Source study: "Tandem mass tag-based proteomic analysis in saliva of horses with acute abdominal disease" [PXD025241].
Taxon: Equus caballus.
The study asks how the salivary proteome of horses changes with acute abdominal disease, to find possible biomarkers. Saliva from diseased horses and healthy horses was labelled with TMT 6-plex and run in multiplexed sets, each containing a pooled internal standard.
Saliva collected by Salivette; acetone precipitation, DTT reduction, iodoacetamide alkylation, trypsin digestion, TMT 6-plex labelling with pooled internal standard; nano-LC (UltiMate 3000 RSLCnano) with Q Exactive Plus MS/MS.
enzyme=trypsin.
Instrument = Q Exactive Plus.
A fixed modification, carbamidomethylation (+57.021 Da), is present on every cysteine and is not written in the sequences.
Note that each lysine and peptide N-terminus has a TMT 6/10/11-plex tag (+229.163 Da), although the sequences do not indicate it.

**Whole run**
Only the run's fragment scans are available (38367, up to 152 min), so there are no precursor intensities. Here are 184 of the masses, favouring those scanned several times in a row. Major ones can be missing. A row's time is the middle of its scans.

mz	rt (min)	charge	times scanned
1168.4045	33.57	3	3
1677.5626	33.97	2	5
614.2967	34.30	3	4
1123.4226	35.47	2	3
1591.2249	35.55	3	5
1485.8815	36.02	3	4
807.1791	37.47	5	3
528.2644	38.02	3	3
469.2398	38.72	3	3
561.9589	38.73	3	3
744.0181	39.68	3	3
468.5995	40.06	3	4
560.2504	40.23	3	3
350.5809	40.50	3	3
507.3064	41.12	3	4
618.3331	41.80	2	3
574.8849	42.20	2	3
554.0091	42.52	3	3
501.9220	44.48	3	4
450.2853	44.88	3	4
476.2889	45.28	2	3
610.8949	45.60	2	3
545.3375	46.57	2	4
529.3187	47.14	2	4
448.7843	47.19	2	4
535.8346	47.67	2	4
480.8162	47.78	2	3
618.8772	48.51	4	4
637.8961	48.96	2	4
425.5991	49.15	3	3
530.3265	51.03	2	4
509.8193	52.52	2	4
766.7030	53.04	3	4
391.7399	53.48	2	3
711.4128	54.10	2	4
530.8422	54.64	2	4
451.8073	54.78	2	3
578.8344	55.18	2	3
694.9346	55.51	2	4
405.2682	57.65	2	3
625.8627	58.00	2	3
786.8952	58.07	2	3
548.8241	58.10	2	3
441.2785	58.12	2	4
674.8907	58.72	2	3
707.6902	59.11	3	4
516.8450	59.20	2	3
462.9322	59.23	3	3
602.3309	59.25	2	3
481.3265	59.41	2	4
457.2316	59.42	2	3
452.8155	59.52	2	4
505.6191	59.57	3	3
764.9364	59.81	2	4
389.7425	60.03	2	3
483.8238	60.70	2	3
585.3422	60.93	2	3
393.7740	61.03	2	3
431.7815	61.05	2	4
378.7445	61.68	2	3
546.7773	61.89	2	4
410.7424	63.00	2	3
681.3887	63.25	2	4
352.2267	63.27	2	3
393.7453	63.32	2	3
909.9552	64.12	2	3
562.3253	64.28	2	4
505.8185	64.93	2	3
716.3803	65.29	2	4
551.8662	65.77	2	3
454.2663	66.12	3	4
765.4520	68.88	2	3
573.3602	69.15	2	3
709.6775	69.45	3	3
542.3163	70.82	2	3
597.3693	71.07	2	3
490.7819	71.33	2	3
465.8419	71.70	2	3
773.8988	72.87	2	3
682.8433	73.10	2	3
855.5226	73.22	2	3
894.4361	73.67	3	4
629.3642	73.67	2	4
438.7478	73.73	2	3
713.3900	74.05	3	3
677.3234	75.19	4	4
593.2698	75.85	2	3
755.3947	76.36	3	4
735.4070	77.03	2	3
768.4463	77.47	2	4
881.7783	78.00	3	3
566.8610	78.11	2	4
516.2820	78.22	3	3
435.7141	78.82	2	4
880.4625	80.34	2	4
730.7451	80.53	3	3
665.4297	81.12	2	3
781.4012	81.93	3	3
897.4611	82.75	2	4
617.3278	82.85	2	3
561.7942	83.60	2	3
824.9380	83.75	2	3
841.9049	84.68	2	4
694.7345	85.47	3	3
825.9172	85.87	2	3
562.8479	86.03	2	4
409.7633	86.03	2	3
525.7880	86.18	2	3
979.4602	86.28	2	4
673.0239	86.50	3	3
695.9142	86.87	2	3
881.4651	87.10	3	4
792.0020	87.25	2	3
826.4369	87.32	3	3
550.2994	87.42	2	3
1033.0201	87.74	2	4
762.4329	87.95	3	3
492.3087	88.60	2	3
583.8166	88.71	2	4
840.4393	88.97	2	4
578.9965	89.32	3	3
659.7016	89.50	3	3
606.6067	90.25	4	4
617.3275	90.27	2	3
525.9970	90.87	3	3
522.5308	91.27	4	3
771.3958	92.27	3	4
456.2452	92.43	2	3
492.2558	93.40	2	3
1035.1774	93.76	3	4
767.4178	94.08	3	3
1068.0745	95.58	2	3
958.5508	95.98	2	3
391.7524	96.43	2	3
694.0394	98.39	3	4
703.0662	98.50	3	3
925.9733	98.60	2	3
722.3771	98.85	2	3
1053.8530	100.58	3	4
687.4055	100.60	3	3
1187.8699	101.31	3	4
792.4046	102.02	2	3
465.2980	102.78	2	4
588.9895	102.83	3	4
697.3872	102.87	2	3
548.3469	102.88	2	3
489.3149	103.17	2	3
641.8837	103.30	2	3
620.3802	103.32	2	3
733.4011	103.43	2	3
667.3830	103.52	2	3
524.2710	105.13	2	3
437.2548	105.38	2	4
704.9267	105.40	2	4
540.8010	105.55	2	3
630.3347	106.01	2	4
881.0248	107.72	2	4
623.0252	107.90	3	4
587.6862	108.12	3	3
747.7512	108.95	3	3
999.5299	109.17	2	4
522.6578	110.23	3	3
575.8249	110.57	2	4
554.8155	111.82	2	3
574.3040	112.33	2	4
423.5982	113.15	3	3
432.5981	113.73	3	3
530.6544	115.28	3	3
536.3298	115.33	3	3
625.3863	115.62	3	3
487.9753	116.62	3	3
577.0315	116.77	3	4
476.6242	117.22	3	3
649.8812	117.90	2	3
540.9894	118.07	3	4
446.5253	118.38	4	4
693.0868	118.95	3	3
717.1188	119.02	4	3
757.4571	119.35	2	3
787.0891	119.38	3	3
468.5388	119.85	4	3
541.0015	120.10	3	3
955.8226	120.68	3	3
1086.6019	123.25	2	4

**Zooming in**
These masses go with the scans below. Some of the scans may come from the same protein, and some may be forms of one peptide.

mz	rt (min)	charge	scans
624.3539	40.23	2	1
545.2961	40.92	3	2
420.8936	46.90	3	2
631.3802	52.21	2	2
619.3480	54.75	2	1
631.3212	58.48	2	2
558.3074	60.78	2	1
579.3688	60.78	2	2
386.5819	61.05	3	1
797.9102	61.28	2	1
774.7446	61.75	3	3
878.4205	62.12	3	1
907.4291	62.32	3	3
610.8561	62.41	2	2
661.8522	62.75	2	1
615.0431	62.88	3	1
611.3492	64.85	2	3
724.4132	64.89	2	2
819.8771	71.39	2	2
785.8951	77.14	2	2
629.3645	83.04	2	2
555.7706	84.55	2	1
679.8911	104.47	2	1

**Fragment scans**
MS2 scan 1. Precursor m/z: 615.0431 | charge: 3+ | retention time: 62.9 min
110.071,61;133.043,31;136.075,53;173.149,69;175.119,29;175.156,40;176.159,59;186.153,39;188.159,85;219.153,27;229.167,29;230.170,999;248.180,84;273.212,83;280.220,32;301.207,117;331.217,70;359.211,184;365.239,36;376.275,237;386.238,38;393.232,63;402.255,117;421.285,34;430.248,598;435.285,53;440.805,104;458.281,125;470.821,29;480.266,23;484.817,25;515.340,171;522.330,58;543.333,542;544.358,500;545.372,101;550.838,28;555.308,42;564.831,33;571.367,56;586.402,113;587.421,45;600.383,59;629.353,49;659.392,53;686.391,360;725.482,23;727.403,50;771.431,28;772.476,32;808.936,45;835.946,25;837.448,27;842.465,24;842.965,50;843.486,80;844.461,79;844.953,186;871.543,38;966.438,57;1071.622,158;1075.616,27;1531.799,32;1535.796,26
Putative peptide: KPGQVCEPLK
Reliability: 50%
Labelled peaks: 133.043 is imm C(cam) | 230.170 is cleaved tag | 376.275 is y1 | 435.285 is b4²⁺ | 484.817 is b5²⁺ | 564.831 is b6²⁺ | 586.402 is y3 | 587.421 is b1 | 629.353 is b7²⁺

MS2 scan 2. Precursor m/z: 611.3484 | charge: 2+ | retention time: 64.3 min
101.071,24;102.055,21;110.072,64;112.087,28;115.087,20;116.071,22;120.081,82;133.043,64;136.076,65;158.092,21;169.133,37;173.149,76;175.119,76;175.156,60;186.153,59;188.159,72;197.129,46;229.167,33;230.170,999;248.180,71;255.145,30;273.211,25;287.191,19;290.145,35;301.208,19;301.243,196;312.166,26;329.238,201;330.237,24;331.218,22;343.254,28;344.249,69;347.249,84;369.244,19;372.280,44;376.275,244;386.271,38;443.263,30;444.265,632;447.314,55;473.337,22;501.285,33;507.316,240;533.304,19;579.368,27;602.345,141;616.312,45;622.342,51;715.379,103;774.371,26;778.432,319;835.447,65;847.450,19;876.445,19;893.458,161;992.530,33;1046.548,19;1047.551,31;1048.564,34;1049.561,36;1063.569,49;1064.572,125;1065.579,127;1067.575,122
Putative peptide: VN(deam)GVDMK
Reliability: 99%
Labelled peaks: 230.170 is cleaved tag | 301.243 is a1 | 329.238 is b1 | 376.275 is y1 | 444.265 is b2 | 501.285 is b3 | 507.316 is y2 | 602.345 is prec-H2O²⁺ | 622.342 is y3 | 715.379 is b5 | 778.432 is y5 | 893.458 is y6

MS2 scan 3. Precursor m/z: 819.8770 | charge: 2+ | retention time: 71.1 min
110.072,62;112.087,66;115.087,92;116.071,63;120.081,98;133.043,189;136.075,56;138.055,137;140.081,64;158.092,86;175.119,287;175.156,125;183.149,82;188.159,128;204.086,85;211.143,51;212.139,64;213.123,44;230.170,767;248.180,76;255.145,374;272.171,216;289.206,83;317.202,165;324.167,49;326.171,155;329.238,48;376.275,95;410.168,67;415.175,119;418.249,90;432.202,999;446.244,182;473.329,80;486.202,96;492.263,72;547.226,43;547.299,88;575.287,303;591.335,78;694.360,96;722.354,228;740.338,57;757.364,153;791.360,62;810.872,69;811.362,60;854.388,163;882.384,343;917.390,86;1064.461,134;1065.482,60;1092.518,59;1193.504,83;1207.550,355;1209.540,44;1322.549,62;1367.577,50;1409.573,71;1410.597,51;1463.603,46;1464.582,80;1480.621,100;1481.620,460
Putative peptide: SEEFCPLDCPR
Reliability: 99%
Labelled peaks: 112.087 is imm R-NH3 | 120.081 is imm F | 133.043 is imm C(cam) | 158.092 is y1-NH3 | 175.119 is y1 | 183.149 is PL-CO internal | 211.143 is PL internal | 230.170 is cleaved tag | 255.145 is y2-NH3 | 272.171 is y2 | 289.206 is a1 | 317.202 is b1 | 326.171 is PLD internal | 415.175 is y3-NH3 | 418.249 is a2 | 432.202 is y3 | 446.244 is b2 | 486.202 is CPLD internal | 547.226 is y4 | 575.287 is b3 | 694.360 is a4 | 722.354 is b4 | 740.338 is y6-NH3 | 757.364 is y6 | 810.872 is prec-H2O²⁺ | 811.362 is prec-NH3²⁺ | 854.388 is a5 | 882.384 is b5 | 917.390 is y7 | 1064.461 is y8 | 1092.518 is b7 | 1193.504 is y9 | 1207.550 is b8 | 1322.549 is y10 | 1367.577 is b9

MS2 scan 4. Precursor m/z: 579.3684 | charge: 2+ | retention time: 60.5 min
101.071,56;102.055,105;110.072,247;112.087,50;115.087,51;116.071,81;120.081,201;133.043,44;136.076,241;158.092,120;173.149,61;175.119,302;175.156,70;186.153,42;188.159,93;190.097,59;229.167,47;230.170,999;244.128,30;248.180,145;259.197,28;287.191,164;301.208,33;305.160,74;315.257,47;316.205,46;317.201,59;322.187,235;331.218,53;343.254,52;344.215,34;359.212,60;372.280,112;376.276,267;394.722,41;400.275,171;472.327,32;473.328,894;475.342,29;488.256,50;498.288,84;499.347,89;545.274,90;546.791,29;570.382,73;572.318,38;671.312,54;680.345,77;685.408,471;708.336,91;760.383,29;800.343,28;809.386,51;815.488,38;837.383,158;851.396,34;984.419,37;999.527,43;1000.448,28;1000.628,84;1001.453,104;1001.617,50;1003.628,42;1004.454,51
Putative peptide: GIVADPK
Reliability: 98%
Labelled peaks: 230.170 is cleaved tag | 259.197 is a1 | 287.191 is b1 | 372.280 is a2 | 376.276 is y1 | 400.275 is b2 | 473.328 is y2 | 499.347 is b3 | 570.382 is b4 | 685.408 is b5

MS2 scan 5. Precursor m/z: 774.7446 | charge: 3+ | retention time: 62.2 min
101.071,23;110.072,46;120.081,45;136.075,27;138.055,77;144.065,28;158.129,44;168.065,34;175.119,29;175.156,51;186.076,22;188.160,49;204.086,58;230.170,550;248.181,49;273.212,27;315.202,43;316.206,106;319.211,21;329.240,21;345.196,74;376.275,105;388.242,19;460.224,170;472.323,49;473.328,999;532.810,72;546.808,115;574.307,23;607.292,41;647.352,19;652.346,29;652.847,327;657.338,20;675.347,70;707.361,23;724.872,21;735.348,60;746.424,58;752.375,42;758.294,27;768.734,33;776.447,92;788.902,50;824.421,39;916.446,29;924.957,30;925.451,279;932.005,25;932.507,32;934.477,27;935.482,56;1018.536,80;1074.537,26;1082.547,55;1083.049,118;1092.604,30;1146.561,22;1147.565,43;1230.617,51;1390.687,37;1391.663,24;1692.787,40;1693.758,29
Putative peptide: DDFQKPDGSQASDPK
Reliability: 99%
Labelled peaks: 101.071 is imm Q | 120.081 is imm F | 230.170 is cleaved tag | 345.196 is b1 | 376.275 is y1 | 460.224 is b2 | 473.328 is y2 | 546.808 is b5²⁺ | 607.292 is b3 | 652.847 is b7²⁺ | 724.872 is b9²⁺ | 735.348 is b4 | 746.424 is y5 | 768.734 is prec-H2O³⁺ | 788.902 is b10²⁺ | 824.421 is b11²⁺ | 916.446 is b13-H2O²⁺ | 925.451 is b13²⁺ | 932.005 is y13²⁺ | 932.507 is y13²⁺ isotope | 1018.536 is y8 | 1092.604 is b5 | 1230.617 is y10

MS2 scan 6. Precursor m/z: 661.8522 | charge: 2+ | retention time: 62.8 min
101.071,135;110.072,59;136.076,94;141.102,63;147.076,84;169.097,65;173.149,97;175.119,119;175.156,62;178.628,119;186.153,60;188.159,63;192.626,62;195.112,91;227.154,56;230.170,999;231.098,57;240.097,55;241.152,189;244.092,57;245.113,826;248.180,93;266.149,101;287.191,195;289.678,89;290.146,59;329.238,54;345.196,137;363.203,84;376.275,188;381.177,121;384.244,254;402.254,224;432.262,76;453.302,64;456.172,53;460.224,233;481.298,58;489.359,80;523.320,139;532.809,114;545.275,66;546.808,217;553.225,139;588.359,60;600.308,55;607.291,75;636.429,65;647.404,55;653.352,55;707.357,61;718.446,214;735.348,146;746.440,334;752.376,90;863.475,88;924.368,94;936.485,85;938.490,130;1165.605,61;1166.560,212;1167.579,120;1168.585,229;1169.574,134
Compared with scan 5, the neutral mass is about 999.52 Da lighter. The peaks in common include that scan's b1, b2, b3, b4 and b5²⁺. Shifted by that mass: that scan's y10 to 231.098 (y2 here).
Putative peptide: DDFQKPD
Reliability: 65%
Labelled peaks: 101.071 is imm Q | 230.170 is cleaved tag | 231.098 is y2 | 345.196 is b1 | 460.224 is b2 | 546.808 is b5²⁺ | 588.359 is y3 | 607.291 is b3 | 707.357 is a4 | 735.348 is b4 | 863.475 is y5

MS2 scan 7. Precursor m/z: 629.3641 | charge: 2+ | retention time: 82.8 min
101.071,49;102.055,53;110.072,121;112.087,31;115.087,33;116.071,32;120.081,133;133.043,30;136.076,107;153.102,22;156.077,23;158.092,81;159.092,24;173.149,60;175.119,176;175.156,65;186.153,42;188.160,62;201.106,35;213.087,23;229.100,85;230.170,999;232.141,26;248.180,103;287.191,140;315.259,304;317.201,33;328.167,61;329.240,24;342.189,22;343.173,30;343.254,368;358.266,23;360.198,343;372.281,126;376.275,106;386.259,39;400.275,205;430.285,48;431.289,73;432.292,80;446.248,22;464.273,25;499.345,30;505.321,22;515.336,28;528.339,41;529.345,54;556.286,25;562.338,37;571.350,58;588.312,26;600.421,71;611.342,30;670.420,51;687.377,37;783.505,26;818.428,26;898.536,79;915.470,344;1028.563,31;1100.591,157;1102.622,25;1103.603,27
Putative peptide: LPMVLDQGR
Reliability: 99%
Labelled peaks: 101.071 is imm Q | 112.087 is imm R-NH3 | 158.092 is y1-NH3 | 175.119 is y1 | 230.170 is cleaved tag | 232.141 is y2 | 315.259 is a1 | 328.167 is PMV internal | 342.189 is y3-H2O | 343.173 is y3-NH3 | 343.254 is b1 | 360.198 is y3 | 556.286 is PMVLD internal | 571.350 is b3 | 588.312 is y5 | 670.420 is b4 | 687.377 is y6 | 783.505 is b5 | 818.428 is y7 | 898.536 is b6 | 915.470 is y8

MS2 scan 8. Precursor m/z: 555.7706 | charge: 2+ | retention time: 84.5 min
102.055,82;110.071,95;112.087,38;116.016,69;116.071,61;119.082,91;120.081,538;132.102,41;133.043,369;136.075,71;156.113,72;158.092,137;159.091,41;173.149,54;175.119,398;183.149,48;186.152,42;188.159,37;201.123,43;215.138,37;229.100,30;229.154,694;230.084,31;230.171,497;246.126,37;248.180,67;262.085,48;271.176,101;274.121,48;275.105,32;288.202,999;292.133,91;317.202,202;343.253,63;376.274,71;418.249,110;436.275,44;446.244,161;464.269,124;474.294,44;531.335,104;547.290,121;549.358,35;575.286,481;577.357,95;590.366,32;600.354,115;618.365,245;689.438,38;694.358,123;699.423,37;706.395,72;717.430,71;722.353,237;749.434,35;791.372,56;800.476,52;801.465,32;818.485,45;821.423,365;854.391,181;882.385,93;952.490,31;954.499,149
Against scan 3, this peptide measures about 528.21 Da lighter. The peaks in common include scan 3's b1, b2, b3, b4 and b5. Shifted by that mass: scan 3's y6 to 229.154 (y2 here).
Putative peptide: SEEFCPL
Reliability: 98%
Labelled peaks: 102.055 is imm E | 120.081 is imm F | 132.102 is y1 | 133.043 is imm C(cam) | 229.154 is y2 | 230.171 is cleaved tag | 317.202 is b1 | 418.249 is a2 | 446.244 is b2 | 547.290 is a3 | 575.286 is b3 | 694.358 is a4 | 722.353 is b4 | 854.391 is a5 | 882.385 is b5

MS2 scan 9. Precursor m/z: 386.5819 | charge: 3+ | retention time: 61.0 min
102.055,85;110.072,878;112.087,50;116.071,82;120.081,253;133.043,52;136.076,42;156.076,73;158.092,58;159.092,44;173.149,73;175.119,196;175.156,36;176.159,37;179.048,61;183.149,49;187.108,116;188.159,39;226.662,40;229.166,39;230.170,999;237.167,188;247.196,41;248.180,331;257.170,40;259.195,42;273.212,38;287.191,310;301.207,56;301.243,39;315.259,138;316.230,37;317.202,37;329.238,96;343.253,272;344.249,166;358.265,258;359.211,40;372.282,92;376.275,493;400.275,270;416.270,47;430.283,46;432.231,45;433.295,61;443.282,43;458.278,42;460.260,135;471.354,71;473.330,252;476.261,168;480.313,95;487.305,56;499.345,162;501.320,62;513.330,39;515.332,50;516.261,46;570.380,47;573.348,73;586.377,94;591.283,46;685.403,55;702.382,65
Same neutral mass as scan 4, in a different charge state. Recurring here: scan 4's b1, b2, b3, b4, b5, y1 and y2.
Putative peptide: GIVADPK
Reliability: 98%
Labelled peaks: 230.170 is cleaved tag | 237.167 is y2²⁺ | 259.195 is a1 | 287.191 is b1 | 358.265 is y1-H2O | 372.282 is a2 | 376.275 is y1 | 400.275 is b2 | 471.354 is a3 | 473.330 is y2 | 499.345 is b3 | 570.380 is b4 | 685.403 is b5

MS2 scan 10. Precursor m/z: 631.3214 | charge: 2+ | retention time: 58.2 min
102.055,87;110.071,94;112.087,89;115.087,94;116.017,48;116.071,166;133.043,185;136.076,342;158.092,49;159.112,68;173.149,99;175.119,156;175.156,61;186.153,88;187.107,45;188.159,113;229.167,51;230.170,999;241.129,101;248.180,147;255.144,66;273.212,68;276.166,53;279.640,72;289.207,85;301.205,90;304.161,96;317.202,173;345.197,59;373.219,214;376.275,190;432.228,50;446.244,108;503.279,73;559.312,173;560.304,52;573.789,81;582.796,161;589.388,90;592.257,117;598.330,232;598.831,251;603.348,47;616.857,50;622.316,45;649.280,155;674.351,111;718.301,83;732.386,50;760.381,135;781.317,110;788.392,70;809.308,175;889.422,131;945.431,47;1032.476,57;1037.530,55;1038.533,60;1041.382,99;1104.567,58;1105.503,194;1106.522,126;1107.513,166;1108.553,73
Putative peptide: SWQEETRP
Reliability: 95%
Labelled peaks: 102.055 is imm E | 112.087 is imm R-NH3 | 116.071 is y1 | 230.170 is cleaved tag | 255.144 is y2-NH3 | 289.207 is a1 | 317.202 is b1 | 373.219 is y3 | 503.279 is b2 | 573.789 is b7²⁺ | 603.348 is a3 | 622.316 is prec-H2O²⁺ | 732.386 is a4 | 760.381 is b4 | 889.422 is b5 | 945.431 is y7

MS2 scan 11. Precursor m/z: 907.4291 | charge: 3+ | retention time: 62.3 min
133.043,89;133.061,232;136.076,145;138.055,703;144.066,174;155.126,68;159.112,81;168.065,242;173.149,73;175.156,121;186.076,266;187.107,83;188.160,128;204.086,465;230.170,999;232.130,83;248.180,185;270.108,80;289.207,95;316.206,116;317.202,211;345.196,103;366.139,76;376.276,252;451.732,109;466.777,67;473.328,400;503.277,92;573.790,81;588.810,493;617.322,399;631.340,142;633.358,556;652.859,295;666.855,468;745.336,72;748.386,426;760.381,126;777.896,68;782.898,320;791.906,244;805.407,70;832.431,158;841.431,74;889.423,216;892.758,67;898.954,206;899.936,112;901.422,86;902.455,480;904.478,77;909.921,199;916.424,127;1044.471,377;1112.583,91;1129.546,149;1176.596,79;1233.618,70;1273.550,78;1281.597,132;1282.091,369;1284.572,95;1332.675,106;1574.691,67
Relative to scan 10, this peptide measures about 1458.64 Da heavier. Shared peaks include that scan's b1, b2, b4, b5 and b7²⁺.
Putative peptide: SWQEETRPGCGATEPGDCPK
Reliability: 99%
Labelled peaks: 133.043 is imm C(cam) | 230.170 is cleaved tag | 270.108 is PGD internal | 289.207 is a1 | 317.202 is b1 | 376.276 is y1 | 451.732 is y6²⁺ | 473.328 is y2 | 503.277 is b2 | 573.790 is b7²⁺ | 631.340 is b3 | 633.358 is y3 | 748.386 is y4 | 760.381 is b4 | 805.407 is y5 | 889.423 is b5 | 901.422 is prec-H2O³⁺ | 902.455 is y6 | 909.921 is b14²⁺ | 1044.471 is b17²⁺ | 1129.546 is b7-NH3

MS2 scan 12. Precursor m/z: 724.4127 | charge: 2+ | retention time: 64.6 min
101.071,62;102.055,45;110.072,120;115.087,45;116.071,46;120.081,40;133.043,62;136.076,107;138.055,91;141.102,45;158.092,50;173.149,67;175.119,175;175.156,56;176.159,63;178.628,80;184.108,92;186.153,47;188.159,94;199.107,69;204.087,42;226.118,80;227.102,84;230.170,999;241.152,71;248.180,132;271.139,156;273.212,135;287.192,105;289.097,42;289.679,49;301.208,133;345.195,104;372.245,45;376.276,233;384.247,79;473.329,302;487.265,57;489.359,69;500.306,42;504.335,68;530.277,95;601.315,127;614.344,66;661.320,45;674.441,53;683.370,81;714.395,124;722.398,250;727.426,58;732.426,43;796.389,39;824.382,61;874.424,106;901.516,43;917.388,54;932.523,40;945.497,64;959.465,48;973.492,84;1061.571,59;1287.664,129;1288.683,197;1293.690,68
Putative peptide: DGQAICVPK via the M+2 peak
Reliability: 90%
Labelled peaks: 101.071 is imm Q | 133.043 is imm C(cam) | 230.170 is cleaved tag | 345.195 is b1 | 376.276 is y1 | 473.329 is y2 | 530.277 is b3 | 601.315 is b4 | 714.395 is b5 | 732.426 is y4 | 874.424 is b6 | 945.497 is a7 | 973.492 is b7

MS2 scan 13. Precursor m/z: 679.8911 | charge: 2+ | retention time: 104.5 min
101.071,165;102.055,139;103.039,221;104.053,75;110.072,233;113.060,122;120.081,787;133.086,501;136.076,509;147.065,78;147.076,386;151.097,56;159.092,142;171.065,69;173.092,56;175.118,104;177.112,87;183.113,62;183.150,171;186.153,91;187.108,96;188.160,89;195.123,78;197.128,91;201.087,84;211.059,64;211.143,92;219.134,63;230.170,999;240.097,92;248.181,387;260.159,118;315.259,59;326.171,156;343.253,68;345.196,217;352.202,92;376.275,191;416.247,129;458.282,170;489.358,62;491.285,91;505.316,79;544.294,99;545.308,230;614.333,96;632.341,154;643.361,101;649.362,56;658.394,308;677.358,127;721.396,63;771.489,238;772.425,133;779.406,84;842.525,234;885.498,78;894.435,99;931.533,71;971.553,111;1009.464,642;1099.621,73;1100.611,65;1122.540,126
Putative peptide: LDSLLAEQLQ
Reliability: 99%
Labelled peaks: 101.071 is imm Q | 102.055 is imm E | 147.076 is y1 | 230.170 is cleaved tag | 260.159 is y2 | 315.259 is a1 | 343.253 is b1 | 458.282 is b2 | 545.308 is b3 | 658.394 is b4 | 771.489 is b5 | 842.525 is b6 | 971.553 is b7 | 1099.621 is b8

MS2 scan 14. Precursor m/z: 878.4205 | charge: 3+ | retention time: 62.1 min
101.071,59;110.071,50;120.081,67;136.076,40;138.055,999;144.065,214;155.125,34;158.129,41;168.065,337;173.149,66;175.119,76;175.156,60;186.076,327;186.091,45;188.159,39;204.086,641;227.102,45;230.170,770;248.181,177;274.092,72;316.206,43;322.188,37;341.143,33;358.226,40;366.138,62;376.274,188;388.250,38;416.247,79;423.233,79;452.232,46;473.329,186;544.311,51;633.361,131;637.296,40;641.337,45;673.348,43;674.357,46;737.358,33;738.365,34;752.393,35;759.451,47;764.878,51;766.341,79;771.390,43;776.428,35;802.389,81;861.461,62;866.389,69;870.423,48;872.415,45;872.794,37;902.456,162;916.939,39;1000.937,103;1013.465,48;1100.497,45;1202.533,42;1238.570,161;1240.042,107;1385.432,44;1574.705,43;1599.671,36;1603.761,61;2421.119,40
Relative to scan 11, this peptide measures about 87.03 Da lighter. Shared peaks include scan 11's y1, y2, y3 and y6. Moved by the same mass, divided by the ion's charge: that scan's b2 to 416.247 (b1 here), b3 to 544.311 (b2 here), b4 to 673.348 (b3 here), b5 to 802.389 (b4 here), b14²⁺ to 866.389 (b13²⁺ here).
Putative peptide: WQEETRPGCGATEPGDCPK
Reliability: 99%
Labelled peaks: 101.071 is imm Q | 230.170 is cleaved tag | 376.274 is y1 | 388.250 is a1 | 416.247 is b1 | 473.329 is y2 | 544.311 is b2 | 633.361 is y3 | 673.348 is b3 | 802.389 is b4 | 866.389 is b13²⁺ | 872.415 is prec-H2O³⁺ | 902.456 is y6 | 1100.497 is y18-H2O²⁺ | 1574.705 is y13

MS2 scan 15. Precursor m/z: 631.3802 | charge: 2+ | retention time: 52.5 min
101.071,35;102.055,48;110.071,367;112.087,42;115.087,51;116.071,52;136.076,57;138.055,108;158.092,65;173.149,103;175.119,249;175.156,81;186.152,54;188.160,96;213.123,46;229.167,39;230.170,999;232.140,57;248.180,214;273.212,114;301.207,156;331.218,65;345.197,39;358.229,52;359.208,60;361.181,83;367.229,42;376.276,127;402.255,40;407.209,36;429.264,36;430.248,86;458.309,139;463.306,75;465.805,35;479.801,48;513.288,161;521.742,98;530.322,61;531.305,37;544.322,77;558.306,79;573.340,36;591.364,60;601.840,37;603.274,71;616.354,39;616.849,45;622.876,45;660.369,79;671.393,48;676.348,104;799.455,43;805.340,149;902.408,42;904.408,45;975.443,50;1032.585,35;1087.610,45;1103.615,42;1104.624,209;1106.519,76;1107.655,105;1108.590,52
Putative peptide: AEQLQSK
Reliability: 70%
Labelled peaks: 101.071 is imm Q | 102.055 is imm E | 230.170 is cleaved tag | 273.212 is a1 | 301.207 is b1 | 376.276 is y1 | 402.255 is a2 | 430.248 is b2 | 463.306 is y2 | 558.306 is b3 | 591.364 is y3 | 671.393 is b4 | 799.455 is b5

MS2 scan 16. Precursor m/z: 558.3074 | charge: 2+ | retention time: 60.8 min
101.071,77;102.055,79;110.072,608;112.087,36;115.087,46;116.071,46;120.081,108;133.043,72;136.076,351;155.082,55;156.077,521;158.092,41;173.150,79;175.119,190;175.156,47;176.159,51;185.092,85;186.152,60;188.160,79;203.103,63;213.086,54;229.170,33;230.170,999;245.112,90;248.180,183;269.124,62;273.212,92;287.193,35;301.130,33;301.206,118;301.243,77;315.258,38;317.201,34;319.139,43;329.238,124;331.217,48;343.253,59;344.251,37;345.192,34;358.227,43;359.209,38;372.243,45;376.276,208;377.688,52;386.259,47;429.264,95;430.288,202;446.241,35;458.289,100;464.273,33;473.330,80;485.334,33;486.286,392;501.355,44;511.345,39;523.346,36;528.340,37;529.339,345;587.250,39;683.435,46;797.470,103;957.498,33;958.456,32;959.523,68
Putative peptide: VTVPGNYH
Reliability: 99%
Labelled peaks: 110.072 is imm H | 136.076 is imm Y | 156.077 is y1 | 230.170 is cleaved tag | 269.124 is PGN internal | 301.130 is y2-H2O | 301.243 is a1 | 319.139 is y2 | 329.238 is b1 | 430.288 is b2 | 501.355 is a3 | 511.345 is b3-H2O | 587.250 is y5 | 683.435 is b5 | 797.470 is b6

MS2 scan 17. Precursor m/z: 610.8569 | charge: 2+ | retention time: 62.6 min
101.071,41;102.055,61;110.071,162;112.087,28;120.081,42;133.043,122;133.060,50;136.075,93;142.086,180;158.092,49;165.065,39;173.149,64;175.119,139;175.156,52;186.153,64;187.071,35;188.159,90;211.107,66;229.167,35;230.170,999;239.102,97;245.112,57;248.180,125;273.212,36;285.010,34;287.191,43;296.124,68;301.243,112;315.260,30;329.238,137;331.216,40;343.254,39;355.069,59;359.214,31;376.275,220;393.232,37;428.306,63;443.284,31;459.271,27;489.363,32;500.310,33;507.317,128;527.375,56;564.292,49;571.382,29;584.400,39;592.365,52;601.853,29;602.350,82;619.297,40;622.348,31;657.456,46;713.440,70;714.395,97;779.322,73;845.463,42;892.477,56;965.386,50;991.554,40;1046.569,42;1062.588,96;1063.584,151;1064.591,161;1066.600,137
Relative to scan 2, the neutral mass is about 0.98 Da lighter. The peaks in common include that scan's b1, y1, y2 and y3. Moved by the same mass: scan 2's b2 to 443.284, b3 to 500.310, b5 to 714.395, y6 to 892.477.
Putative peptide: VNGVDMK
Reliability: 99%
Labelled peaks: 230.170 is cleaved tag | 301.243 is a1 | 329.238 is b1 | 376.275 is y1 | 443.284 is b2 | 500.310 is b3 | 507.317 is y2 | 601.853 is prec-H2O²⁺ | 602.350 is prec-NH3²⁺ | 622.348 is y3 | 714.395 is b5 | 892.477 is y6

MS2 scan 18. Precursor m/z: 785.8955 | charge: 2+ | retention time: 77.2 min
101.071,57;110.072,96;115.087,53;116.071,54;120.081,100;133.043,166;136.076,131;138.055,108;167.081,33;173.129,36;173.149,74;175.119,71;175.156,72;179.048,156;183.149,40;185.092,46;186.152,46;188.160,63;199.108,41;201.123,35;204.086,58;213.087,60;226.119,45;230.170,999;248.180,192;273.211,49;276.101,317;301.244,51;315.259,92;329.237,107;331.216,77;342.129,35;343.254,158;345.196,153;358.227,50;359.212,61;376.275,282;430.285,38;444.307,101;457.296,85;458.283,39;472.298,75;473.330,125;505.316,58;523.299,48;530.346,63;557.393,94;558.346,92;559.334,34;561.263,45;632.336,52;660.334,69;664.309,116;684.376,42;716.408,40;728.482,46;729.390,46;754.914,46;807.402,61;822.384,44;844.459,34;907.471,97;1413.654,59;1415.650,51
Putative peptide: DFGN(deam)SWEEK
Reliability: 50%
Labelled peaks: 120.081 is imm F | 230.170 is cleaved tag | 345.196 is b1 | 376.275 is y1 | 505.316 is y2 | 664.309 is b4 | 907.471 is y5

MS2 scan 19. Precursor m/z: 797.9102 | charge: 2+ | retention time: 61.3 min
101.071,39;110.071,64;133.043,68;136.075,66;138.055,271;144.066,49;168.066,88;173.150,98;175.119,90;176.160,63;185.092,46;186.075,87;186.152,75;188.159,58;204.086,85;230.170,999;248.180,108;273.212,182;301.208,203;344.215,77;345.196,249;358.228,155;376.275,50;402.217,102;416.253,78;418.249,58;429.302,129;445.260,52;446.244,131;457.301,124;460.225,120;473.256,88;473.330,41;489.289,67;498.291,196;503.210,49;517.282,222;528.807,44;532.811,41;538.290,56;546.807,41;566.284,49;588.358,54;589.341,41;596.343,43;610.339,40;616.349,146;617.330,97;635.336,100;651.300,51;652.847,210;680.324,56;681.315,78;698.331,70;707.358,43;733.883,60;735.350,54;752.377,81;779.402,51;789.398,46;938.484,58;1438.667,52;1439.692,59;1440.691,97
Compared with scan 5, this peptide measures about 727.41 Da lighter. The peaks in common include scan 5's b1, b2, b4, b5²⁺ and b7²⁺. Shifted by that mass: that scan's y10 to 503.210 (y5 here).
Putative peptide: DDFQKPDGSQ
Reliability: 65%
Labelled peaks: 101.071 is imm Q | 230.170 is cleaved tag | 345.196 is b1 | 460.225 is b2 | 503.210 is y5 | 538.290 is b5-NH3²⁺ | 546.807 is b5²⁺ | 652.847 is b7²⁺ | 707.358 is a4 | 735.350 is b4 | 789.398 is prec-NH3²⁺

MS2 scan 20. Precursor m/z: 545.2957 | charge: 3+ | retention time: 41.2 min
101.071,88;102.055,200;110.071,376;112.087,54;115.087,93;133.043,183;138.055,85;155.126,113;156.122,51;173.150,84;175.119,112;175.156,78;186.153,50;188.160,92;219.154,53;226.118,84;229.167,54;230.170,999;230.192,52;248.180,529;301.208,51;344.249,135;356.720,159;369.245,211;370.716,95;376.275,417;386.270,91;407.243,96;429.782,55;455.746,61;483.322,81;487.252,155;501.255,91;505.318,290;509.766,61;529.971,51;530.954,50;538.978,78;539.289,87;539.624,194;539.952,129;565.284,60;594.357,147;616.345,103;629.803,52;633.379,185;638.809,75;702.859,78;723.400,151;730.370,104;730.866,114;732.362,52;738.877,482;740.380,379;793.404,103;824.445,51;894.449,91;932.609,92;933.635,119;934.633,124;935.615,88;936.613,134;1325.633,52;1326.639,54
Putative peptide: RPQETCQEK
Reliability: 99%
Labelled peaks: 101.071 is imm Q | 102.055 is imm E | 112.087 is imm R-NH3 | 133.043 is imm C(cam) | 230.170 is cleaved tag | 370.716 is b4²⁺ | 376.275 is y1 | 386.270 is b1 | 483.322 is b2 | 501.255 is b6²⁺ | 505.318 is y2 | 539.289 is prec-H2O³⁺ | 539.624 is prec-NH3³⁺ | 565.284 is b7²⁺ | 594.357 is b3-NH3 | 616.345 is y3-NH3 | 629.803 is b8²⁺ | 633.379 is y3 | 723.400 is b4-NH3 | 793.404 is y4 | 824.445 is b5-NH3 | 894.449 is y5

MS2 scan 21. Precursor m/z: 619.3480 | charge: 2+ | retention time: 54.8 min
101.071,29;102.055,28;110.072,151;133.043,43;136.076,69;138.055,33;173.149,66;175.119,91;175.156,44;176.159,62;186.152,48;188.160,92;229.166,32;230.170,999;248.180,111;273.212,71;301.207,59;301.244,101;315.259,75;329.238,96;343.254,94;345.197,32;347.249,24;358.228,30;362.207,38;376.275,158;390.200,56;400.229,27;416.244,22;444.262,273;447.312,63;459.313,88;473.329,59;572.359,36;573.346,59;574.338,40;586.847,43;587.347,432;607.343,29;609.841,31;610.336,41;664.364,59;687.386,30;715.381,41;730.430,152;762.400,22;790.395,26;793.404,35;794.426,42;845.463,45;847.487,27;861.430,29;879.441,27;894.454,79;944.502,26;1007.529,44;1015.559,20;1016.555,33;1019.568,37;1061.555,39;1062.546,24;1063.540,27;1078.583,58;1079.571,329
Putative peptide: VN(deam)GVDM(ox)K
Reliability: 45%
Labelled peaks: 230.170 is cleaved tag | 301.244 is a1 | 329.238 is b1 | 376.275 is y1 | 444.262 is b2 | 459.313 is y2-CH4SO | 574.338 is y3-CH4SO | 587.347 is prec-CH4SO²⁺ | 610.336 is prec-H2O²⁺ | 687.386 is a5 | 715.381 is b5 | 730.430 is y5-CH4SO | 794.426 is y5

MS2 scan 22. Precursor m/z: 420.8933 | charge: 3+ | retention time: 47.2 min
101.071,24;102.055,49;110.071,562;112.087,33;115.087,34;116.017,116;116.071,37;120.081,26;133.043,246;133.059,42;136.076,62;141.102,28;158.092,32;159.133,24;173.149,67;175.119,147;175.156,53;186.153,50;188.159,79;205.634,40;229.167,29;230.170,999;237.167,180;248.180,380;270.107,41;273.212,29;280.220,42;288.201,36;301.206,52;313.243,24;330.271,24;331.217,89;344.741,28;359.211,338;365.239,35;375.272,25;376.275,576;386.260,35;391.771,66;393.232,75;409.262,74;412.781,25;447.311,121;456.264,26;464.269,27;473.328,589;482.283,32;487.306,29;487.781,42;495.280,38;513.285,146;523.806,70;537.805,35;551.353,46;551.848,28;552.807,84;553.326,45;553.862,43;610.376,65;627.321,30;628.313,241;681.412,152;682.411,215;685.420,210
Putative peptide: EPGDCPK
Reliability: 99%
Labelled peaks: 102.055 is imm E | 133.043 is imm C(cam) | 230.170 is cleaved tag | 237.167 is y2²⁺ | 270.107 is PGD internal | 331.217 is a1 | 359.211 is b1 | 376.275 is y1 | 456.264 is b2 | 473.328 is y2 | 495.280 is b3-H2O | 513.285 is b3 | 628.313 is b4

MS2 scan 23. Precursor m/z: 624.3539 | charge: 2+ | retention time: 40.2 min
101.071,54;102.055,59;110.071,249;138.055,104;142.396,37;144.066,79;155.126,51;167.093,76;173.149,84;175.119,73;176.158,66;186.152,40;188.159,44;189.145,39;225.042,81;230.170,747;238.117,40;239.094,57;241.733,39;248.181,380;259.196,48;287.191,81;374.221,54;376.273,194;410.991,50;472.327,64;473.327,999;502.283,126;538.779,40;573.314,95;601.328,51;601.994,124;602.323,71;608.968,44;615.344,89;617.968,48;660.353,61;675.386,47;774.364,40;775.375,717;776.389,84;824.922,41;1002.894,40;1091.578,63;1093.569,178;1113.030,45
Putative peptide: GSQASDPK
Reliability: 99%
Labelled peaks: 101.071 is imm Q | 230.170 is cleaved tag | 259.196 is a1 | 287.191 is b1 | 374.221 is b2 | 376.273 is y1 | 473.327 is y2 | 502.283 is b3 | 573.314 is b4 | 615.344 is prec-H2O²⁺ | 660.353 is b5 | 675.386 is y4 | 775.375 is b6

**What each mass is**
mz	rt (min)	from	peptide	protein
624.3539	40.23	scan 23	GSQASDPK	FCGBP
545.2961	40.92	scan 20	RPQETCQEK	FCGBP
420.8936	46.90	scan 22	EPGDCPK	FCGBP
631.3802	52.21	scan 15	AEQLQSK (uncertain)	FCGBP, if the peptide is right
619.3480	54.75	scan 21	VN(deam)GVDM(ox)K (only a guess)	FCGBP, if the peptide is right
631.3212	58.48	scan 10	SWQEETRP	FCGBP
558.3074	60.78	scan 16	VTVPGNYH	FCGBP
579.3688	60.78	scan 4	GIVADPK	FCGBP
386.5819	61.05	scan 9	GIVADPK	FCGBP
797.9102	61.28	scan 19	DDFQKPDGSQ (uncertain)	FCGBP, if the peptide is right
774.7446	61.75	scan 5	DDFQKPDGSQASDPK	FCGBP
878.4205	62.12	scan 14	WQEETRPGCGATEPGDCPK	FCGBP
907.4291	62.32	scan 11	SWQEETRPGCGATEPGDCPK	FCGBP
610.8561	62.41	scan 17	VNGVDMK	FCGBP
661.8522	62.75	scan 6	DDFQKPD (uncertain)	FCGBP, if the peptide is right
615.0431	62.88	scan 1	KPGQVCEPLK (uncertain)	FCGBP, if the peptide is right
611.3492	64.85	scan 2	VN(deam)GVDMK	FCGBP
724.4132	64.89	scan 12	DGQAICVPK via the M+2 peak	FCGBP
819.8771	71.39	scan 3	SEEFCPLDCPR	FCGBP
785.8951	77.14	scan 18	DFGN(deam)SWEEK (only a guess)	FCGBP, if the peptide is right
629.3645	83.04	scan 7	LPMVLDQGR	FCGBP
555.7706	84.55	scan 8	SEEFCPL	FCGBP
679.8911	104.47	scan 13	LDSLLAEQLQ	FCGBP

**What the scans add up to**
- Scans 2, 3, 4, 5, 7, 8, 9, 10, 11, 12, 13, 14, 16, 17, 20, 22 and 23: 15 peptides of Fc gamma binding protein (FCGBP, A0A3Q2I7S8). These scans cover residues 734-763, 769-775, 831-841, 1034-1049, 1079-1086, 1102-1116 and 1350-1367 of its 2702 residues. Scans 1, 6, 15, 18, 19 and 21 may belong here too.